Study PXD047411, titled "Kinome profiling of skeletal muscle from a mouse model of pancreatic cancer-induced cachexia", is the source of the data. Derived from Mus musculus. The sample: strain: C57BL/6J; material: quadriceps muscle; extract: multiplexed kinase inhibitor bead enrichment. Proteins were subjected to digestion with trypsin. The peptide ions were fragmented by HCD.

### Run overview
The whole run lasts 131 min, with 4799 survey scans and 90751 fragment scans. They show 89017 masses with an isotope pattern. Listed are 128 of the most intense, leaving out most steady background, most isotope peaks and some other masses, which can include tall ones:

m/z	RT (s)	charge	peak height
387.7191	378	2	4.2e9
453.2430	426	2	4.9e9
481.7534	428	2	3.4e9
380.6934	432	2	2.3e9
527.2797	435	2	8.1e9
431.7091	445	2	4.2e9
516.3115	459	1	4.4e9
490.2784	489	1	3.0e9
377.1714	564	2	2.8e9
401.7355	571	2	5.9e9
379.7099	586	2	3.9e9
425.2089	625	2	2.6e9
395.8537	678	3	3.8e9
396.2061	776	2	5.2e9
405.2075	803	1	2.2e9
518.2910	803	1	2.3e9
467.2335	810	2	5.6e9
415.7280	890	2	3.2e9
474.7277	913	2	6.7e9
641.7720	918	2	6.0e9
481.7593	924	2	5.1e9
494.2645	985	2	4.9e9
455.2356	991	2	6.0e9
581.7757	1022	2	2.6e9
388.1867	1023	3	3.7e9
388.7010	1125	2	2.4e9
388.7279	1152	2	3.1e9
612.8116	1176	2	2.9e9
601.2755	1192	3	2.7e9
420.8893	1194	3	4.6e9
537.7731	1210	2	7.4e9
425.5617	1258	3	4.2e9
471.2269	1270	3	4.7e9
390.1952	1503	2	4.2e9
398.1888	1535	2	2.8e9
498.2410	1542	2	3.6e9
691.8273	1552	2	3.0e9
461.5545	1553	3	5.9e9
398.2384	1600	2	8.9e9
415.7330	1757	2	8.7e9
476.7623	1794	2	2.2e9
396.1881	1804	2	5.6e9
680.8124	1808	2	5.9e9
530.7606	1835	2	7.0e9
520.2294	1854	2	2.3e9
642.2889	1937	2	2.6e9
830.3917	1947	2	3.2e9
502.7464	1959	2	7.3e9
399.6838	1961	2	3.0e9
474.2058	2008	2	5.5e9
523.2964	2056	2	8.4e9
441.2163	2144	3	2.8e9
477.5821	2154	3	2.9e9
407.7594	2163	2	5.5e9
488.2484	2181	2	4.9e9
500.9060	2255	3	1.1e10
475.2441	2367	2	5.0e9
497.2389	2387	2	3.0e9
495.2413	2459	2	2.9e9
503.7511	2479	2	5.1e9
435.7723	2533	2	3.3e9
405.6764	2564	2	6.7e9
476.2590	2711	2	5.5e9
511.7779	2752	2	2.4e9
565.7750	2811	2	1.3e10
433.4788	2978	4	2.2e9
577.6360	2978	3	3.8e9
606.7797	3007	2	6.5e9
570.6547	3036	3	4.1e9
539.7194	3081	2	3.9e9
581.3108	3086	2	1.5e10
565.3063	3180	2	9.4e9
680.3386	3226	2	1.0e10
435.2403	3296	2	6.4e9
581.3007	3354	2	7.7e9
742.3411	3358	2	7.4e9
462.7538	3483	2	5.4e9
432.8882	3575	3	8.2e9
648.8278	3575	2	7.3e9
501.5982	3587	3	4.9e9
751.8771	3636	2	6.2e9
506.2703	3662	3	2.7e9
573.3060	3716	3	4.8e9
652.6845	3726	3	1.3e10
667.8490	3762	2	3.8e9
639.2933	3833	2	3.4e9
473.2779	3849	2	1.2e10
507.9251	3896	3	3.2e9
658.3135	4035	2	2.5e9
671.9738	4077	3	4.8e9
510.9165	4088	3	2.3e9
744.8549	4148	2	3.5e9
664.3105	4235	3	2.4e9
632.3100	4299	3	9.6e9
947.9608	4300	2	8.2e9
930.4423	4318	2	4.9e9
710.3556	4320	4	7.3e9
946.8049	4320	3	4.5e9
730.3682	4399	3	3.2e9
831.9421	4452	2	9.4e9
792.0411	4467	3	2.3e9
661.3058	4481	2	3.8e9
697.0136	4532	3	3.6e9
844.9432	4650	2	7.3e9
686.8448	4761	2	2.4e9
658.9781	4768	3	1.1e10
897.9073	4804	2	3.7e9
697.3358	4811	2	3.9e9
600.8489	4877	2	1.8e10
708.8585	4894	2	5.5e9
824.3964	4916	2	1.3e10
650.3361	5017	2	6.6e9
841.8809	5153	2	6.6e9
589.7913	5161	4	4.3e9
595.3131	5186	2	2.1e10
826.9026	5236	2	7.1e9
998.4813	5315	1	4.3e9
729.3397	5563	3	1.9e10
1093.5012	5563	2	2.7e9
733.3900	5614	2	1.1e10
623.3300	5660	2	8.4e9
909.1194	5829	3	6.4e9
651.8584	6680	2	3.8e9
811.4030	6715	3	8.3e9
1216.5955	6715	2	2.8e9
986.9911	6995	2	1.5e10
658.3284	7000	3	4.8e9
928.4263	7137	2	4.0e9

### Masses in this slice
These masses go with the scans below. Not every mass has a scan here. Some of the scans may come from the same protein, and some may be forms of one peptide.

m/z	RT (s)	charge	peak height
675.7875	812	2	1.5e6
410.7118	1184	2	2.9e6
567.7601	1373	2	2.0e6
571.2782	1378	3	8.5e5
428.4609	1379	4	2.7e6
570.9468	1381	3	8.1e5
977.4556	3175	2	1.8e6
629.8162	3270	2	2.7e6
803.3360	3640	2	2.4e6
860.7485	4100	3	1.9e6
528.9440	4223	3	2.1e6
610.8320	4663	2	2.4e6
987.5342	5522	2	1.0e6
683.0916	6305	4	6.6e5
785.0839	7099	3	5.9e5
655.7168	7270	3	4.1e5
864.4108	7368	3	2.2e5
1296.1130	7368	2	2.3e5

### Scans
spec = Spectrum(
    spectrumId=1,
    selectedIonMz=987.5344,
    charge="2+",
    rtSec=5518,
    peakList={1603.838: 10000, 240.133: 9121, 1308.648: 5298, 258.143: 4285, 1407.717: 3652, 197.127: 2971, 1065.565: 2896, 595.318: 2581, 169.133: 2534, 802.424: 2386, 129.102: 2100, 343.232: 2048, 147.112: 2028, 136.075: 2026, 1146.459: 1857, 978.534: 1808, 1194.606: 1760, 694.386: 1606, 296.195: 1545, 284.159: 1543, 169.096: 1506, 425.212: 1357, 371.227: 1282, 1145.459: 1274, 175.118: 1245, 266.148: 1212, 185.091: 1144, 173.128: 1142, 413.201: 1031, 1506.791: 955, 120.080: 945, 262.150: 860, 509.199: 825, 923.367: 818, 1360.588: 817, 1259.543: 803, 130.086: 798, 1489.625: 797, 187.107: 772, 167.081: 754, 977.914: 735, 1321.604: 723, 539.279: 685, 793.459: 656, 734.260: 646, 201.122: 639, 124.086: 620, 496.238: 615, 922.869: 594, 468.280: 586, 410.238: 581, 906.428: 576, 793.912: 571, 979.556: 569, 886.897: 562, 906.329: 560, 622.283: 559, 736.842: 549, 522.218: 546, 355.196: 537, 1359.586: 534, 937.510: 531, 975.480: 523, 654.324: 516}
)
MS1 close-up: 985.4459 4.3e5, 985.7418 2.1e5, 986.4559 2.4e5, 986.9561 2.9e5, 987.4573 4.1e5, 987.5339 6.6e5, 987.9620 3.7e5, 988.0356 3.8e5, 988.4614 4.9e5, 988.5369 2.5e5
First choice: VSALPVVNESGQVVGLYSR 0.99
Protein: 5'-AMP-activated protein kinase subunit gamma-3 (Prkag3, Q8BGM7)
Peak labels: y15 (1603.838); b3-18 (240.133); y12 (1308.648); b3 (258.143); y13 (1407.717); int(PV) (197.127); y10 (1065.565); y5 (595.318); int(PV-28) (169.133); y15^2+ (802.424); a4 (343.232); immonium Y (136.075); y9 (978.534); y11 (1194.606); y6 (694.386); int(PVV) (296.195); b2-18 (169.096); y3 (425.212); b4 (371.227); y1 (175.118); y14 (1506.791); y2 (262.150); b2 (187.107); int(PVVNE) (539.279); y7 (793.459); b5 (468.280); int(PVVN) (410.238); y15-17^2+ (793.912)

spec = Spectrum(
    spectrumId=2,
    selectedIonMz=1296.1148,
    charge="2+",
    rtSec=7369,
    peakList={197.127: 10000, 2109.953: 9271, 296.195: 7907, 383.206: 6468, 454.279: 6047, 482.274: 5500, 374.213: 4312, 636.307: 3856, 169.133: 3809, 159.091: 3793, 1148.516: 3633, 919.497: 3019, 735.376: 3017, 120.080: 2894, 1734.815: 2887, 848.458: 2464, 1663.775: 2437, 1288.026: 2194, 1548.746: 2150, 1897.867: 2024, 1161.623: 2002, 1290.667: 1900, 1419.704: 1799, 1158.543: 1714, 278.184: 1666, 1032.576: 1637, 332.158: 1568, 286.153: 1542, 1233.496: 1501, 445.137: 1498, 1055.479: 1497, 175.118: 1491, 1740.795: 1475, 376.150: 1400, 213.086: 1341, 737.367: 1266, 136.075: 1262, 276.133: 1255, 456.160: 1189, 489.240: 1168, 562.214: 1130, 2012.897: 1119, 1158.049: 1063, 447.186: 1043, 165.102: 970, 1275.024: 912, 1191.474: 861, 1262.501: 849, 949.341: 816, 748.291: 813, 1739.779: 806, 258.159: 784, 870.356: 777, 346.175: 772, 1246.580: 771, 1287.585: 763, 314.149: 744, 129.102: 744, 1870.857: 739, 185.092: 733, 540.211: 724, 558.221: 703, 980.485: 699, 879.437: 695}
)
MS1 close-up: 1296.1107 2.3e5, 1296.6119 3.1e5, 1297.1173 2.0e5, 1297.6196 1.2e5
First choice: VPVWPDYADEEEELALVFDQAR 0.99
Protein: Isoform 3 of Titin (Ttn, A2ASS6-3)
Peak labels: b2 (197.127); y18 (2109.953); b3 (296.195); int(PVW) (383.206); a4 (454.279); b4 (482.274); y3 (374.213); y5 (636.307); a2 (169.133); immonium W (159.091); y19^2+ (1148.516); y8 (919.497); y6 (735.376); immonium F (120.080); y15 (1734.815); y7 (848.458); y14 (1663.775); y13 (1548.746); y16 (1897.867); y10 (1161.623); y11 (1290.667); y12 (1419.704); b3-18 (278.184); y9 (1032.576); int(VW) (286.153); y18^2+ (1055.479); y1 (175.118); int(PDY) (376.150); int(PD) (213.086); immonium Y (136.075); y4 (489.240); int(PDYAD) (562.214); y17 (2012.897); int(PDYA) (447.186); int(VW-28) (258.159); y21^2+ (1246.580); int(PD-28) (185.092)

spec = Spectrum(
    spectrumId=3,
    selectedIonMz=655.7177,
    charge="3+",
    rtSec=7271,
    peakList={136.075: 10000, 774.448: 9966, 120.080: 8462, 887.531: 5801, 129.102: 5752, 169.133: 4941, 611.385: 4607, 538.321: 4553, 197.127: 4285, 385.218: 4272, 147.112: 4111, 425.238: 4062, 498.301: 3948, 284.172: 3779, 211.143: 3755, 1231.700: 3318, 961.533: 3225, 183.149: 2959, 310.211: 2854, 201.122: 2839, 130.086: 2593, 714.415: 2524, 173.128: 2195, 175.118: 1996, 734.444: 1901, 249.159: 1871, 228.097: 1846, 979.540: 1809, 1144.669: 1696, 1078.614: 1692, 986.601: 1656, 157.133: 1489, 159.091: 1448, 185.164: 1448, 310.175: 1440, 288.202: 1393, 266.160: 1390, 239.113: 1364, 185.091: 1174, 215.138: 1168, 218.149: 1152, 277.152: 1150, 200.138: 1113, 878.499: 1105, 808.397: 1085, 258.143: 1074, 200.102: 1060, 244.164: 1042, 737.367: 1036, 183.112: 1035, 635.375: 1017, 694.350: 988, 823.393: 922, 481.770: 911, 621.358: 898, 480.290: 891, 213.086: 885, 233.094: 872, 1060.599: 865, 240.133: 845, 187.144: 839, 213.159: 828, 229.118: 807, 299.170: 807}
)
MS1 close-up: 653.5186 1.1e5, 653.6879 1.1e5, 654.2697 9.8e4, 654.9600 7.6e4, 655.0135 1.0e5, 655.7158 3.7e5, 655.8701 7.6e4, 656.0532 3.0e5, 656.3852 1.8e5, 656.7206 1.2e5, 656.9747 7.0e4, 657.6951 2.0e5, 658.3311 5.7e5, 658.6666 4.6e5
First choice: LPVLDPVSGTVLYILTHK 0.95
Protein: 5'-AMP-activated protein kinase subunit gamma-3 (Prkag3, Q8BGM7)
Peak labels: immonium Y (136.075); y6 (774.448); y7 (887.531); y1-18 (129.102); int(PV-28) (169.133); y5 (611.385); b5 (538.321); int(PV) (197.127); y3 (385.218); y1 (147.112); int(PVLD) (425.238); y4 (498.301); y2 (284.172); b2 (211.143); y11 (1231.700); b10-18 (961.533); a2 (183.149); b3 (310.211); int(TV) (201.122); y1-17 (130.086); y13^2+ (714.415); int(TV-28) (173.128); b7 (734.444); int(LY-28) (249.159); b10 (979.540); y10 (1144.669); b11 (1078.614); y8 (986.601); int(VL-28) (185.164); y2-18 (266.160); int(TH) (239.113); int(DP-28) (185.091); int(LT) (215.138); int(LY) (277.152); b9 (878.499); int(GTV) (258.143); int(TV-18) (183.112); b6 (635.375); int(PVLDPV) (621.358); y4-18 (480.290); int(DP) (213.086); b11-18 (1060.599); int(GTV-18) (240.133); int(LT-28) (187.144); int(VL) (213.159); int(LD) (229.118)

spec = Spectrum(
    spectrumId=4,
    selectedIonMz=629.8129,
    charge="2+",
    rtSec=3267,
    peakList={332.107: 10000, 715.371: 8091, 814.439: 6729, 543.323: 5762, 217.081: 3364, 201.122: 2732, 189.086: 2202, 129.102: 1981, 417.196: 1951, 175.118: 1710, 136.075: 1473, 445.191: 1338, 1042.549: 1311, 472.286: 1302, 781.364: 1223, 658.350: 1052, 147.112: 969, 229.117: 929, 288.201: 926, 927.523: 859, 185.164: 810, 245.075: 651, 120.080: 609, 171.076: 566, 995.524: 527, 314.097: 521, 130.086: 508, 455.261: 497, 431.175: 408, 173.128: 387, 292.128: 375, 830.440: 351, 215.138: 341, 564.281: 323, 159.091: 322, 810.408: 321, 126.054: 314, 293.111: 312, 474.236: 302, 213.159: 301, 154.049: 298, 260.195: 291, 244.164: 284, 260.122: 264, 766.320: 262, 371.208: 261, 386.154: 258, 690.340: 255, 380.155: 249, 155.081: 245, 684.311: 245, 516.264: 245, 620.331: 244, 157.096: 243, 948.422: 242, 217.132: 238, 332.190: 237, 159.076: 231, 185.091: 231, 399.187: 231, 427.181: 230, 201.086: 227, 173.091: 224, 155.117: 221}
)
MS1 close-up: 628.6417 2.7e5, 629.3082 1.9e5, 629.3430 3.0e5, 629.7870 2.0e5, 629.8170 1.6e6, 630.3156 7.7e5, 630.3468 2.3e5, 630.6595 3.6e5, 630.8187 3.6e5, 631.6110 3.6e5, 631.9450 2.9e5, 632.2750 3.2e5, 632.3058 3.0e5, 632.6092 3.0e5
First choice: SEDIVGDAPLSR 0.99
Protein: Isoform 3 of Titin (Ttn, A2ASS6-3)
Peak labels: b3 (332.107); y7 (715.371); y8 (814.439); y5 (543.323); b2 (217.081); int(LS) (201.122); a2 (189.086); int(VG-28) (129.102); a4 (417.196); y1 (175.118); b4 (445.191); y10 (1042.549); y4 (472.286); y6 (658.350); int(DI) (229.117); y9 (927.523); int(IV-28) (185.164); int(ED) (245.075); b3-18 (314.097); y4-17 (455.261); int(LS-28) (173.128); int(IV) (213.159); int(VG) (157.096); b4-18 (427.181)

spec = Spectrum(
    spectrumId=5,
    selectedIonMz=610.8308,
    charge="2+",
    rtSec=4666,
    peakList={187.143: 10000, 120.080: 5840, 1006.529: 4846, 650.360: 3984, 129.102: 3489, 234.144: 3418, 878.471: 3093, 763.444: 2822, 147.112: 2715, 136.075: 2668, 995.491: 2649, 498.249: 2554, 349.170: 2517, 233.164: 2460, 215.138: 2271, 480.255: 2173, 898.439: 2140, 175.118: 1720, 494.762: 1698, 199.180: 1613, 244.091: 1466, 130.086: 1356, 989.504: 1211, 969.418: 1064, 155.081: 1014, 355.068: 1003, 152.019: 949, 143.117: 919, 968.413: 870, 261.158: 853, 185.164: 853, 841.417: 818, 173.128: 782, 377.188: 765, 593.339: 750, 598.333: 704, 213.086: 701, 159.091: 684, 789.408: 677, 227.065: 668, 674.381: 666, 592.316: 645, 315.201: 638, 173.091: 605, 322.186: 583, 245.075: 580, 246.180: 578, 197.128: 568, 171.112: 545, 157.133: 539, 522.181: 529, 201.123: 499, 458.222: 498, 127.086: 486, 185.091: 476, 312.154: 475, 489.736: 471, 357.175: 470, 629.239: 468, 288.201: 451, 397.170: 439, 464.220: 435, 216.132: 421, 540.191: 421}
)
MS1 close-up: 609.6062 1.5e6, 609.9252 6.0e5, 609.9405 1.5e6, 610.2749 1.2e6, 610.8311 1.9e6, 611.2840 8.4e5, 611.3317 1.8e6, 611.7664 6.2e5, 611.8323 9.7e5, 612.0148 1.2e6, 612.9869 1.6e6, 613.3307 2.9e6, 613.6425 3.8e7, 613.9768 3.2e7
First choice: TIQDLGIGTFR 0.99
Protein: 5'-AMP-activated protein kinase subunit gamma-3 (Prkag3, Q8BGM7)
Peak labels: a2 (187.143); immonium F (120.080); y9 (1006.529); y6 (650.360); y8 (878.471); y7 (763.444); b2 (215.138); y4 (480.255); y1 (175.118); y9-18^2+ (494.762); int(QD) (244.091); y9-17 (989.504); int(LG-28) (143.117); y5 (593.339); a3 (315.201); y2 (322.186); b2-18 (197.128); int(LG) (171.112); b4 (458.222); int(IQD) (357.175)

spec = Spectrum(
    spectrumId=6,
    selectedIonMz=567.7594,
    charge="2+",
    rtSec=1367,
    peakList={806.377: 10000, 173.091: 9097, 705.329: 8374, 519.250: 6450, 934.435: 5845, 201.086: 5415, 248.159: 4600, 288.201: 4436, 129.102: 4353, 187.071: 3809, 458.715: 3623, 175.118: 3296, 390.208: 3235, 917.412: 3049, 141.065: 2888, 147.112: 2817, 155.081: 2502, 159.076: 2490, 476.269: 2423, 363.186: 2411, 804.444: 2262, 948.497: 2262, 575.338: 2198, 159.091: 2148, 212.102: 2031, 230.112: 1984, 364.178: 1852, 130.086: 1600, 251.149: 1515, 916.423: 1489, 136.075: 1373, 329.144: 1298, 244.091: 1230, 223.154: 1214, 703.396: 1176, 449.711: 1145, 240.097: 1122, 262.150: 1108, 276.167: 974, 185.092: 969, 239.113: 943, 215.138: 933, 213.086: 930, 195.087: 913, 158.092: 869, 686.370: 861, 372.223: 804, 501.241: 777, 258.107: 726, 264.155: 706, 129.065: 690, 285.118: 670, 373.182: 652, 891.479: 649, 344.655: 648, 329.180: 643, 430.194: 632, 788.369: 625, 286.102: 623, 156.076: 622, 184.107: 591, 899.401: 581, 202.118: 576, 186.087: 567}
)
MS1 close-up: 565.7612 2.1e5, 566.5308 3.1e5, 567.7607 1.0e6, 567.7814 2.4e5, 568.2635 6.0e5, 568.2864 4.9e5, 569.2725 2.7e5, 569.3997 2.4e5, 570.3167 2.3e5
First choice: AEQTWENTR 0.99
Protein: Isoform 3 of Titin (Ttn, A2ASS6-3)
Peak labels: y6 (806.377); a2 (173.091); y5 (705.329); y4 (519.250); y7 (934.435); b2 (201.086); y7-18^2+ (458.715); y1 (175.118); y3 (390.208); y7-17 (917.412); immonium W (159.091); int(QT-18) (212.102); int(QT) (230.112); y7-18 (916.423); b3 (329.144); int(EQ-18) (240.097); y2 (276.167); y1-17 (158.092); y4-18 (501.241); int(EQ) (258.107); y3-17 (373.182); y5-17^2+ (344.655); b4 (430.194); y6-18 (788.369); int(QT-28) (202.118)
Looks chimeric with: ADGSTQVIDTK, charge 2, m/z 567.78; its peaks: y1 (147.112); b2 (187.071); b3 (244.091); y2 (248.159); y3 (363.186); y4 (476.269); y5 (575.338); y6 (703.396); y7 (804.444); y8 (891.479); y9 (948.497)

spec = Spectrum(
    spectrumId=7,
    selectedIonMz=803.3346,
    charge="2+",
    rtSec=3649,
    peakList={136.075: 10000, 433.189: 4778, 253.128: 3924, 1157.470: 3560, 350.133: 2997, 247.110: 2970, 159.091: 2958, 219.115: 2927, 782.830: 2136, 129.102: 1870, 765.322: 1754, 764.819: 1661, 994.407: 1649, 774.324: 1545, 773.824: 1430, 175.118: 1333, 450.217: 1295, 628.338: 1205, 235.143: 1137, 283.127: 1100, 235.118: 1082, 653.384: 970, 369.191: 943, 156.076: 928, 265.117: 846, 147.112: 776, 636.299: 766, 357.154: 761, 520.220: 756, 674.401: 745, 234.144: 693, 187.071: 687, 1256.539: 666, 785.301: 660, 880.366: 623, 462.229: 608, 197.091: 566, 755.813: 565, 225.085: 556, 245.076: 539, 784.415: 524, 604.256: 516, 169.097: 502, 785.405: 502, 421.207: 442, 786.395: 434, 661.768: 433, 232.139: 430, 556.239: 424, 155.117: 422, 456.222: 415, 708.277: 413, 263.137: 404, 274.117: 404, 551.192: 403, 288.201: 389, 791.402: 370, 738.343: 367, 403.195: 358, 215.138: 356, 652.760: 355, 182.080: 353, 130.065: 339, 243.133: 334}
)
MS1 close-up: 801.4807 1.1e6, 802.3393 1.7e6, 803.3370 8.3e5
First choice: ADYVYNDEWSESK 0.99
Protein: Isoform 3 of Titin (Ttn, A2ASS6-3)
Peak labels: immonium Y (136.075); y4-17 (433.189); y9 (1157.470); b3 (350.133); immonium W (159.091); y1-18 (129.102); y8 (994.407); y4 (450.217); int(YV-28) (235.143); y1 (147.112); y5 (636.299); y2 (234.144); b2 (187.071); y10 (1256.539); y7 (880.366); int(DE) (245.076); int(YV) (263.137); int(WS) (274.117)

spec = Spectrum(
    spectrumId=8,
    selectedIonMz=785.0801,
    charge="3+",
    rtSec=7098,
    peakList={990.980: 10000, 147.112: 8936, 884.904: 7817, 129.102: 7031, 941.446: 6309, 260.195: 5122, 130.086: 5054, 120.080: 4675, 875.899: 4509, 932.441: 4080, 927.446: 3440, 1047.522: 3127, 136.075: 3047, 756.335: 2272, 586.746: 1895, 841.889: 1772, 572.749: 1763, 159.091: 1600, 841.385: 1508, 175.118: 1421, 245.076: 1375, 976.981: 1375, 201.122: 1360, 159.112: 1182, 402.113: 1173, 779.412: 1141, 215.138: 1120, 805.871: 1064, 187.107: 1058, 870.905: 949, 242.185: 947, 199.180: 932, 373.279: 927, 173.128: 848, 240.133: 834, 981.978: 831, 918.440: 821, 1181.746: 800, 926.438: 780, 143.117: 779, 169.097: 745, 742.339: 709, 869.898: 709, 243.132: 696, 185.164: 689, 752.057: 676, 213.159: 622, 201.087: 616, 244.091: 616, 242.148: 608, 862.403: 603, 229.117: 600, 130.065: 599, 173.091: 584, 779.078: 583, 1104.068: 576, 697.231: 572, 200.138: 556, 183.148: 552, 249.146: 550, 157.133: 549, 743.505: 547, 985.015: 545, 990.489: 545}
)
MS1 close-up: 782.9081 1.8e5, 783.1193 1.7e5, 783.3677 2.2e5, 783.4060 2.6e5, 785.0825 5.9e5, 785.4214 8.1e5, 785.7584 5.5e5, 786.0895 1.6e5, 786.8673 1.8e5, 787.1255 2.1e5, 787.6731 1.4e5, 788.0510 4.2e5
First choice: unidentified

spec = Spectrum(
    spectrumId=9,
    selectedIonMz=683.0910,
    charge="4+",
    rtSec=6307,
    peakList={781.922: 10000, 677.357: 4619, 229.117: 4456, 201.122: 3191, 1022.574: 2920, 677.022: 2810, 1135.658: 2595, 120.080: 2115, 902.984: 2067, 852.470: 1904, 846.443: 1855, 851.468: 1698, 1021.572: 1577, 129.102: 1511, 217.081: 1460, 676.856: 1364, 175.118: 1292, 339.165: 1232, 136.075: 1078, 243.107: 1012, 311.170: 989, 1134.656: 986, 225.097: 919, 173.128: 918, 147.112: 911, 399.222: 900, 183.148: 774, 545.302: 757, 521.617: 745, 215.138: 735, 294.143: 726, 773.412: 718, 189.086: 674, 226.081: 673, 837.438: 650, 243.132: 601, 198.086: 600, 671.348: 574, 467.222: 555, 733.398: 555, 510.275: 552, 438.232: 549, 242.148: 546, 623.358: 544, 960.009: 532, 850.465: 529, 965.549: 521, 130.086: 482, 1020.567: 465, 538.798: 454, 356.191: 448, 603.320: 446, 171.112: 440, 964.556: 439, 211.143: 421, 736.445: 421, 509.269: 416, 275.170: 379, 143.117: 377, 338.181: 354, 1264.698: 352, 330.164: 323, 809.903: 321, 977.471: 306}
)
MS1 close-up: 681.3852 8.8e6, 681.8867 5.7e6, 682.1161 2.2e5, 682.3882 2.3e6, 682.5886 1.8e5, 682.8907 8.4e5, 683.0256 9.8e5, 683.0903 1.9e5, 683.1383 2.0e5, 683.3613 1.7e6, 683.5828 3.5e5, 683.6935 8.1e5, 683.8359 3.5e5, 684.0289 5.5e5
First choice: no reliable match

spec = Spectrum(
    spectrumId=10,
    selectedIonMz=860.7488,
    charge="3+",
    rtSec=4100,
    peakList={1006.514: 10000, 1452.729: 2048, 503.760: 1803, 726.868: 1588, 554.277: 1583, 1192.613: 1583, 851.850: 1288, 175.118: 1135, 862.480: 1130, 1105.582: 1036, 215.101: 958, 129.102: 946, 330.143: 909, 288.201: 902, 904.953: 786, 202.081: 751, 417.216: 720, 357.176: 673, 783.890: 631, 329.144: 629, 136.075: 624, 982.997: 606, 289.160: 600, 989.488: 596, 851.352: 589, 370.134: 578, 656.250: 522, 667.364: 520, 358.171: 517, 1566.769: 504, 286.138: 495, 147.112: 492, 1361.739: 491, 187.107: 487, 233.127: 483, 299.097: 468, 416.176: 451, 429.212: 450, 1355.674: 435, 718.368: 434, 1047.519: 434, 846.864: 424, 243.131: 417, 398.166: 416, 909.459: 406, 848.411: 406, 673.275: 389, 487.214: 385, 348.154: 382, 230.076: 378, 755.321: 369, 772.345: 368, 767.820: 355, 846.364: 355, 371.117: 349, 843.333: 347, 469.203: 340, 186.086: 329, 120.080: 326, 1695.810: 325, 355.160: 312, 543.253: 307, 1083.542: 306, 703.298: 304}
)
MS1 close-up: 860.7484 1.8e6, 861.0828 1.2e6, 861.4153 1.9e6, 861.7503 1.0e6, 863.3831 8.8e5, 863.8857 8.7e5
First choice: VDNSAEGVIENPYSVPNQIHQNR 0.99
Protein: Isoform 3 of Titin (Ttn, A2ASS6-3)
Peak labels: y8 (1006.514); y12 (1452.729); y8^2+ (503.760); y12^2+ (726.868); y4 (554.277); y10 (1192.613); y1 (175.118); y9 (1105.582); b2 (215.101); int(PYS-18) (330.143); y15^2+ (904.953); int(NS) (202.081); y3 (417.216); int(IEN) (357.176); y13^2+ (783.890); b3 (329.144); immonium Y (136.075); y17^2+ (982.997); y2 (289.160); y8-17 (989.488); b7-17 (656.250); y5 (667.364); y13 (1566.769); int(EGV) (286.138); a2 (187.107); b4 (416.176); y11 (1355.674); y18^2+ (1047.519); int(IE) (243.131); b4-18 (398.166); y7 (909.459); y14^2+ (848.411); b7 (673.275); b5 (487.214); int(PYS) (348.154); int(DN) (230.076); b8-17 (755.321); b8 (772.345); b5-18 (469.203); y14 (1695.810)

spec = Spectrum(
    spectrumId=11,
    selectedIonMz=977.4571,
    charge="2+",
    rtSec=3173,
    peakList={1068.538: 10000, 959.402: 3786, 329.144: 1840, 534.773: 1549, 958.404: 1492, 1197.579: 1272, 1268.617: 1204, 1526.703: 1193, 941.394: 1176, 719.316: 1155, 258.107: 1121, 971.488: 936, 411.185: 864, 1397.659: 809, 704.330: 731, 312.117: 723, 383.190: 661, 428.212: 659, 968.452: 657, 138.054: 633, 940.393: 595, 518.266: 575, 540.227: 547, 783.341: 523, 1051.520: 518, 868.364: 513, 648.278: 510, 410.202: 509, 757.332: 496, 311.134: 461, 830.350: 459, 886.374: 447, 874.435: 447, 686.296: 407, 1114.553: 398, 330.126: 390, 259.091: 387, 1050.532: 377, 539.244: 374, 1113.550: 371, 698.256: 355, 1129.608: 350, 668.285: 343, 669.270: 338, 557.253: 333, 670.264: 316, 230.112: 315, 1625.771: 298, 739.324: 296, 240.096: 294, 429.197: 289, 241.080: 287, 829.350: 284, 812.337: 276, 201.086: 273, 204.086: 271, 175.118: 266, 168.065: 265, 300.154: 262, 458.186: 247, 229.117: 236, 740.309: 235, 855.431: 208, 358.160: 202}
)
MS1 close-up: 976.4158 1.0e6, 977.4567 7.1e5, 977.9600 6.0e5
First choice: QEAVEEAEPPGLGEGAQSR 0.99
Protein: 5'-AMP-activated protein kinase subunit gamma-3 (Prkag3, Q8BGM7)
Peak labels: y11 (1068.538); b3 (329.144); y11^2+ (534.773); y12 (1197.579); y13 (1268.617); y15 (1526.703); b2 (258.107); y10 (971.488); b4-17 (411.185); y14 (1397.659); y7 (704.330); b3-17 (312.117); b4 (428.212); prec-18^2+ (968.452); y5 (518.266); b5-17 (540.227); y11-17 (1051.520); b8-18 (868.364); b4-18 (410.202); b7 (757.332); b3-18 (311.134); b8 (886.374); y9 (874.435); b6 (686.296); int(EEA) (330.126); int(EE) (259.091); y11-18 (1050.532); b5-18 (539.244); b6-18 (668.285); b6-17 (669.270); b5 (557.253); a2 (230.112); y16 (1625.771); b7-18 (739.324); b2-18 (240.096); int(EAVE) (429.197); b2-17 (241.080); int(EA) (201.086); y1 (175.118); int(EAV) (300.154); int(VE) (229.117); b7-17 (740.309); int(VEE) (358.160)

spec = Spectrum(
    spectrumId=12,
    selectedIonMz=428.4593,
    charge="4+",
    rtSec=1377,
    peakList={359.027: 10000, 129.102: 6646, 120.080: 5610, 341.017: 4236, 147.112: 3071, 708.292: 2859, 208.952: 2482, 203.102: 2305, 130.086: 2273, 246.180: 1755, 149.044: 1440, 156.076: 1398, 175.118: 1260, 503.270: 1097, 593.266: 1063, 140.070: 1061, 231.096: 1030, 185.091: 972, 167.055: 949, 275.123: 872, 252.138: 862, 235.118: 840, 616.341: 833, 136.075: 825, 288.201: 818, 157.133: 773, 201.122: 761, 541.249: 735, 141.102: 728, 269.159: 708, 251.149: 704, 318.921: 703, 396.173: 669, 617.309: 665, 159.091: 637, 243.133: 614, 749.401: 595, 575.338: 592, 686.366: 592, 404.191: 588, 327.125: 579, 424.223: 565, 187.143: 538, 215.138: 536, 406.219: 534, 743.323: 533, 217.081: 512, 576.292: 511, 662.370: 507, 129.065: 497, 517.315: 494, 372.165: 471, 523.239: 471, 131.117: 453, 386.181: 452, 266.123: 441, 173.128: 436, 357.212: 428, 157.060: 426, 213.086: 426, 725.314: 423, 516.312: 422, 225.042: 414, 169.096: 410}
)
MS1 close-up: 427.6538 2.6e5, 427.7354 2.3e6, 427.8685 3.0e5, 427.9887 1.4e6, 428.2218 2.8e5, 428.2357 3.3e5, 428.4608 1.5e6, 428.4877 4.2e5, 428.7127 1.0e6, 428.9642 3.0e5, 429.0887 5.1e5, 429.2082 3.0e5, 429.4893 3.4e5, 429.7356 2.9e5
First choice: TETDLHQHSSSLEVK 0.99
Protein: Isoform 3 of Titin (Ttn, A2ASS6-3)
Peak labels: y1-18 (129.102); y1 (147.112); a2 (203.102); y1-17 (130.086); y2 (246.180); b2 (231.096); y7 (749.401); y5 (575.338); y10^2+ (576.292); y6 (662.370); y3-18 (357.212); b2-18 (213.086)

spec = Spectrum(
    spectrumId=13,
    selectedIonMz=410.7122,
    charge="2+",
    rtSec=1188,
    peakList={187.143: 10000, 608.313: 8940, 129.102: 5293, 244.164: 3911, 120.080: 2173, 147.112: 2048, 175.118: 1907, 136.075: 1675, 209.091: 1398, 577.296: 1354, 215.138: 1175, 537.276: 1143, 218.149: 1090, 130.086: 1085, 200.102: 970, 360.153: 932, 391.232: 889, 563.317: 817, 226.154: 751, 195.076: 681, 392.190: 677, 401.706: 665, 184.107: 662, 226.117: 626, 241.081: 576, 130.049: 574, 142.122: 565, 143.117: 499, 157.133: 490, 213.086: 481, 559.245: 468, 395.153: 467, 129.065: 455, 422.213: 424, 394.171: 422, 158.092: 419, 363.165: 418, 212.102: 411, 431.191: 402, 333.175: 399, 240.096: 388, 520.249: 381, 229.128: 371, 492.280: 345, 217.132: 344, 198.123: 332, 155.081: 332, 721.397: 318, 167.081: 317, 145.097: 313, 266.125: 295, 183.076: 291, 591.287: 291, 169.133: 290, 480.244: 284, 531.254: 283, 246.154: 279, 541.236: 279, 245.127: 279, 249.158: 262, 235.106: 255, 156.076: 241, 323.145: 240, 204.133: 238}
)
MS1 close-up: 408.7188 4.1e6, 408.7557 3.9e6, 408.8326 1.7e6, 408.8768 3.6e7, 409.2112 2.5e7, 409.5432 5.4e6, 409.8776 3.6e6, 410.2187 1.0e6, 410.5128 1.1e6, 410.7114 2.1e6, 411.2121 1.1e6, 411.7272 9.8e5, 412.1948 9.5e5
First choice: QEATFPK 0.99
Protein: 5'-AMP-activated protein kinase subunit gamma-3 (Prkag3, Q8BGM7)
Peak labels: y1-18 (129.102); y2 (244.164); immonium F (120.080); y1 (147.112); y1-17 (130.086); y3 (391.232); y5 (563.317); y2-18 (226.154); prec-18^2+ (401.706); b2-17 (241.081); b5-18 (559.245); b2-18 (240.096); y4 (492.280)

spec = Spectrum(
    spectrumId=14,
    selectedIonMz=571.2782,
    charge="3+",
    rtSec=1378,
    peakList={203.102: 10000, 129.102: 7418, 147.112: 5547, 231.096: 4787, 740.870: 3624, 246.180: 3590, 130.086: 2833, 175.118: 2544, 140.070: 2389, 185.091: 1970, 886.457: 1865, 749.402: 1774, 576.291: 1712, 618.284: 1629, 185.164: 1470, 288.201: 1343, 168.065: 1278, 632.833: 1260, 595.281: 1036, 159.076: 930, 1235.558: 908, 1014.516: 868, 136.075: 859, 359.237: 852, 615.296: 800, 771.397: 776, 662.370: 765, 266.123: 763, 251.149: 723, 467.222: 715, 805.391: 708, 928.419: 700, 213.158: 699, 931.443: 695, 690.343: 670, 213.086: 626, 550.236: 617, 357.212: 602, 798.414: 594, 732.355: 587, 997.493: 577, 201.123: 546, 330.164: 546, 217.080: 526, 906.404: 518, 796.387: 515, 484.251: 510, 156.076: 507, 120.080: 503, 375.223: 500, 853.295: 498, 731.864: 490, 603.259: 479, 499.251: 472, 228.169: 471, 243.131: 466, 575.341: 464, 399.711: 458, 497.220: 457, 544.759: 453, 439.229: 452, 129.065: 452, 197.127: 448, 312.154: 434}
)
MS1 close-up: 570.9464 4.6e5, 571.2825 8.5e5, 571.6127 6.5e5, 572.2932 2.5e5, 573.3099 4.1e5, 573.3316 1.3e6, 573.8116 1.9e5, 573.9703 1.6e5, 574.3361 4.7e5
First choice: TETDLHQHSSSLEVK isolated at M+1 0.99
Protein: Isoform 3 of Titin (Ttn, A2ASS6-3)
Peak labels: a2 (203.102); y1-18 (129.102); y1 (147.112); b2 (231.096); y13^2+ (740.870); y2 (246.180); y1-17 (130.086); y8 (886.457); y7 (749.402); y10^2+ (576.291); y11^2+ (632.833); y9 (1014.516); y6 (662.370); int(HQ) (266.123); int(LH) (251.149); int(TDLH) (467.222); y14^2+ (805.391); y12^2+ (690.343); b2-18 (213.086); y3-18 (357.212); y13-17^2+ (732.355); y9-17 (997.493); int(SL) (201.123); int(TDL) (330.164); int(TD) (217.080); y14-18^2+ (796.387); y3 (375.223); y13-18^2+ (731.864); b11-18^2+ (603.259); y9-17^2+ (499.251); y2-18 (228.169); int(LE) (243.131); y5 (575.341); int(TDL-18) (312.154)

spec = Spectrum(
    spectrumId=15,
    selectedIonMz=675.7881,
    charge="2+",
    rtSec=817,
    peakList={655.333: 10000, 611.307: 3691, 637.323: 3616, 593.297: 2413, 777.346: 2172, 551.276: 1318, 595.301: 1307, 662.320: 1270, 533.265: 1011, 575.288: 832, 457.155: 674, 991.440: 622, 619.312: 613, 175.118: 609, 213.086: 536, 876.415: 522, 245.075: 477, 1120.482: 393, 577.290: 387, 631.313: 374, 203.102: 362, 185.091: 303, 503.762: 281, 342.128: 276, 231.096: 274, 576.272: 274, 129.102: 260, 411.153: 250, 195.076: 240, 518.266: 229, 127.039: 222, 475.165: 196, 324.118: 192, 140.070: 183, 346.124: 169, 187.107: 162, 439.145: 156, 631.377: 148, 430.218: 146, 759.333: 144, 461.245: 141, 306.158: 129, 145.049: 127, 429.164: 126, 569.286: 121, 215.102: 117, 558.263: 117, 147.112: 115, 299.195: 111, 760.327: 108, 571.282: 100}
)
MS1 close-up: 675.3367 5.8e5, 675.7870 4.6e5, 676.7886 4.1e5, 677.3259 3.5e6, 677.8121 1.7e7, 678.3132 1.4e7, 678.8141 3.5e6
First choice: ETEDVDSGGGTQR 0.99
Protein: Isoform 3 of Titin (Ttn, A2ASS6-3)
Peak labels: y8 (777.346); y7 (662.320); y6 (575.288); b4-18 (457.155); y10 (991.440); y1 (175.118); b2-18 (213.086); y9 (876.415); y11 (1120.482); a2 (203.102); b3-18 (342.128); b2 (231.096); y5 (518.266); b4 (475.165); int(TED) (346.124); y8-18 (759.333); y4 (461.245); y6-17 (558.263); y8-17 (760.327)

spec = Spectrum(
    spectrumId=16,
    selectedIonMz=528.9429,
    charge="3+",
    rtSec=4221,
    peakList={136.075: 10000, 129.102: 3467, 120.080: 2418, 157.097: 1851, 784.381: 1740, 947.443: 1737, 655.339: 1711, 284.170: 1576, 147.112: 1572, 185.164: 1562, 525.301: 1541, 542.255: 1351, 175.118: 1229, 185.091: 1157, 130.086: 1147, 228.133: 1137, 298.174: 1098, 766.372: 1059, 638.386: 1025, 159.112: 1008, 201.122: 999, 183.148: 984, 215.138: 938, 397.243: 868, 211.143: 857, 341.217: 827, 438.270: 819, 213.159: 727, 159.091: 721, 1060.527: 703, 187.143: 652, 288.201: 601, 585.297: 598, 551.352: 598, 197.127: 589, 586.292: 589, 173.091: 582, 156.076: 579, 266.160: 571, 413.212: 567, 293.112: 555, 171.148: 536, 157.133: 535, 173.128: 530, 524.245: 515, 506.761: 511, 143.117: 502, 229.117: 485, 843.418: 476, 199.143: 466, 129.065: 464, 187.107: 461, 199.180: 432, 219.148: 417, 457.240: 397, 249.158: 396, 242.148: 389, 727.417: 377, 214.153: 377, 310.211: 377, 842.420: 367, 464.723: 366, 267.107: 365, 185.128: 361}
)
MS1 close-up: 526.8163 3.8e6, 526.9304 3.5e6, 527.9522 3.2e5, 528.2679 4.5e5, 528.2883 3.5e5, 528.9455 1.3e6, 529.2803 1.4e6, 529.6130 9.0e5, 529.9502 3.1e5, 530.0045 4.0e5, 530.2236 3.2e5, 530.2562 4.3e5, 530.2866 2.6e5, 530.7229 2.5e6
First choice: SPLVQIYEIEEHK 0.99
Protein: 5'-AMP-activated protein kinase subunit gamma-3 (Prkag3, Q8BGM7)
Peak labels: immonium Y (136.075); y1-18 (129.102); a2 (157.097); y6 (784.381); y7 (947.443); y5 (655.339); y2 (284.170); y1 (147.112); int(LV-28) (185.164); b5 (525.301); y4 (542.255); b2 (185.091); y1-17 (130.086); int(VQ) (228.133); b3 (298.174); y6-18 (766.372); b6 (638.386); int(PL-28) (183.148); b4 (397.243); int(PL) (211.143); int(LVQ) (341.217); int(PLVQ) (438.270); int(LV) (213.159); y8 (1060.527); int(PLVQI) (551.352); y2-18 (266.160); y3 (413.212); int(YE) (293.112); y4-18 (524.245); int(QI) (242.148); int(QI-28) (214.153); int(PLV) (310.211); int(EH) (267.107)

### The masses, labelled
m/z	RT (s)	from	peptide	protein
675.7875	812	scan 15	ETEDVDSGGGTQR	Ttn
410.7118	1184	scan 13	QEATFPK	Prkag3
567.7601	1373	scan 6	AEQTWENTR	Ttn
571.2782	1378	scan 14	TETDLHQHSSSLEVK isolated at M+1	Ttn
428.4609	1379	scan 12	TETDLHQHSSSLEVK	Ttn
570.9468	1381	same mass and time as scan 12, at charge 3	TETDLHQHSSSLEVK	Ttn
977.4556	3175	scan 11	QEAVEEAEPPGLGEGAQSR	Prkag3
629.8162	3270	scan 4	SEDIVGDAPLSR	Ttn
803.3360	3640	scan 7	ADYVYNDEWSESK	Ttn
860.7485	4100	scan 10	VDNSAEGVIENPYSVPNQIHQNR	Ttn
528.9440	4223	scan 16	SPLVQIYEIEEHK	Prkag3
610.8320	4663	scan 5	TIQDLGIGTFR	Prkag3
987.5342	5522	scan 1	VSALPVVNESGQVVGLYSR	Prkag3
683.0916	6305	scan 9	unknown	-
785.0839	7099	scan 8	unknown	-
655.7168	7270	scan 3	LPVLDPVSGTVLYILTHK	Prkag3
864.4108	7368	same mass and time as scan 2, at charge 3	VPVWPDYADEEEELALVFDQAR	Ttn
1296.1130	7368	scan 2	VPVWPDYADEEEELALVFDQAR	Ttn

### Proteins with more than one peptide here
- Scans 1, 3, 5, 11, 13 and 16: 6 peptides of 5'-AMP-activated protein kinase subunit gamma-3 (Prkag3, Q8BGM7). These scans cover residues 62-80, 88-94, 256-268, 308-325, 347-357 and 380-398 of its 489 residues.
- Scans 2, 4, 6, 7, 10, 12, 14 and 15: 7 peptides of Isoform 3 of Titin (Ttn, A2ASS6-3). These scans cover residues 3513-3527, 3572-3580, 3627-3639, 3693-3704, 3722-3744, 3851-3863 and 4005-4026 of its 5508 residues.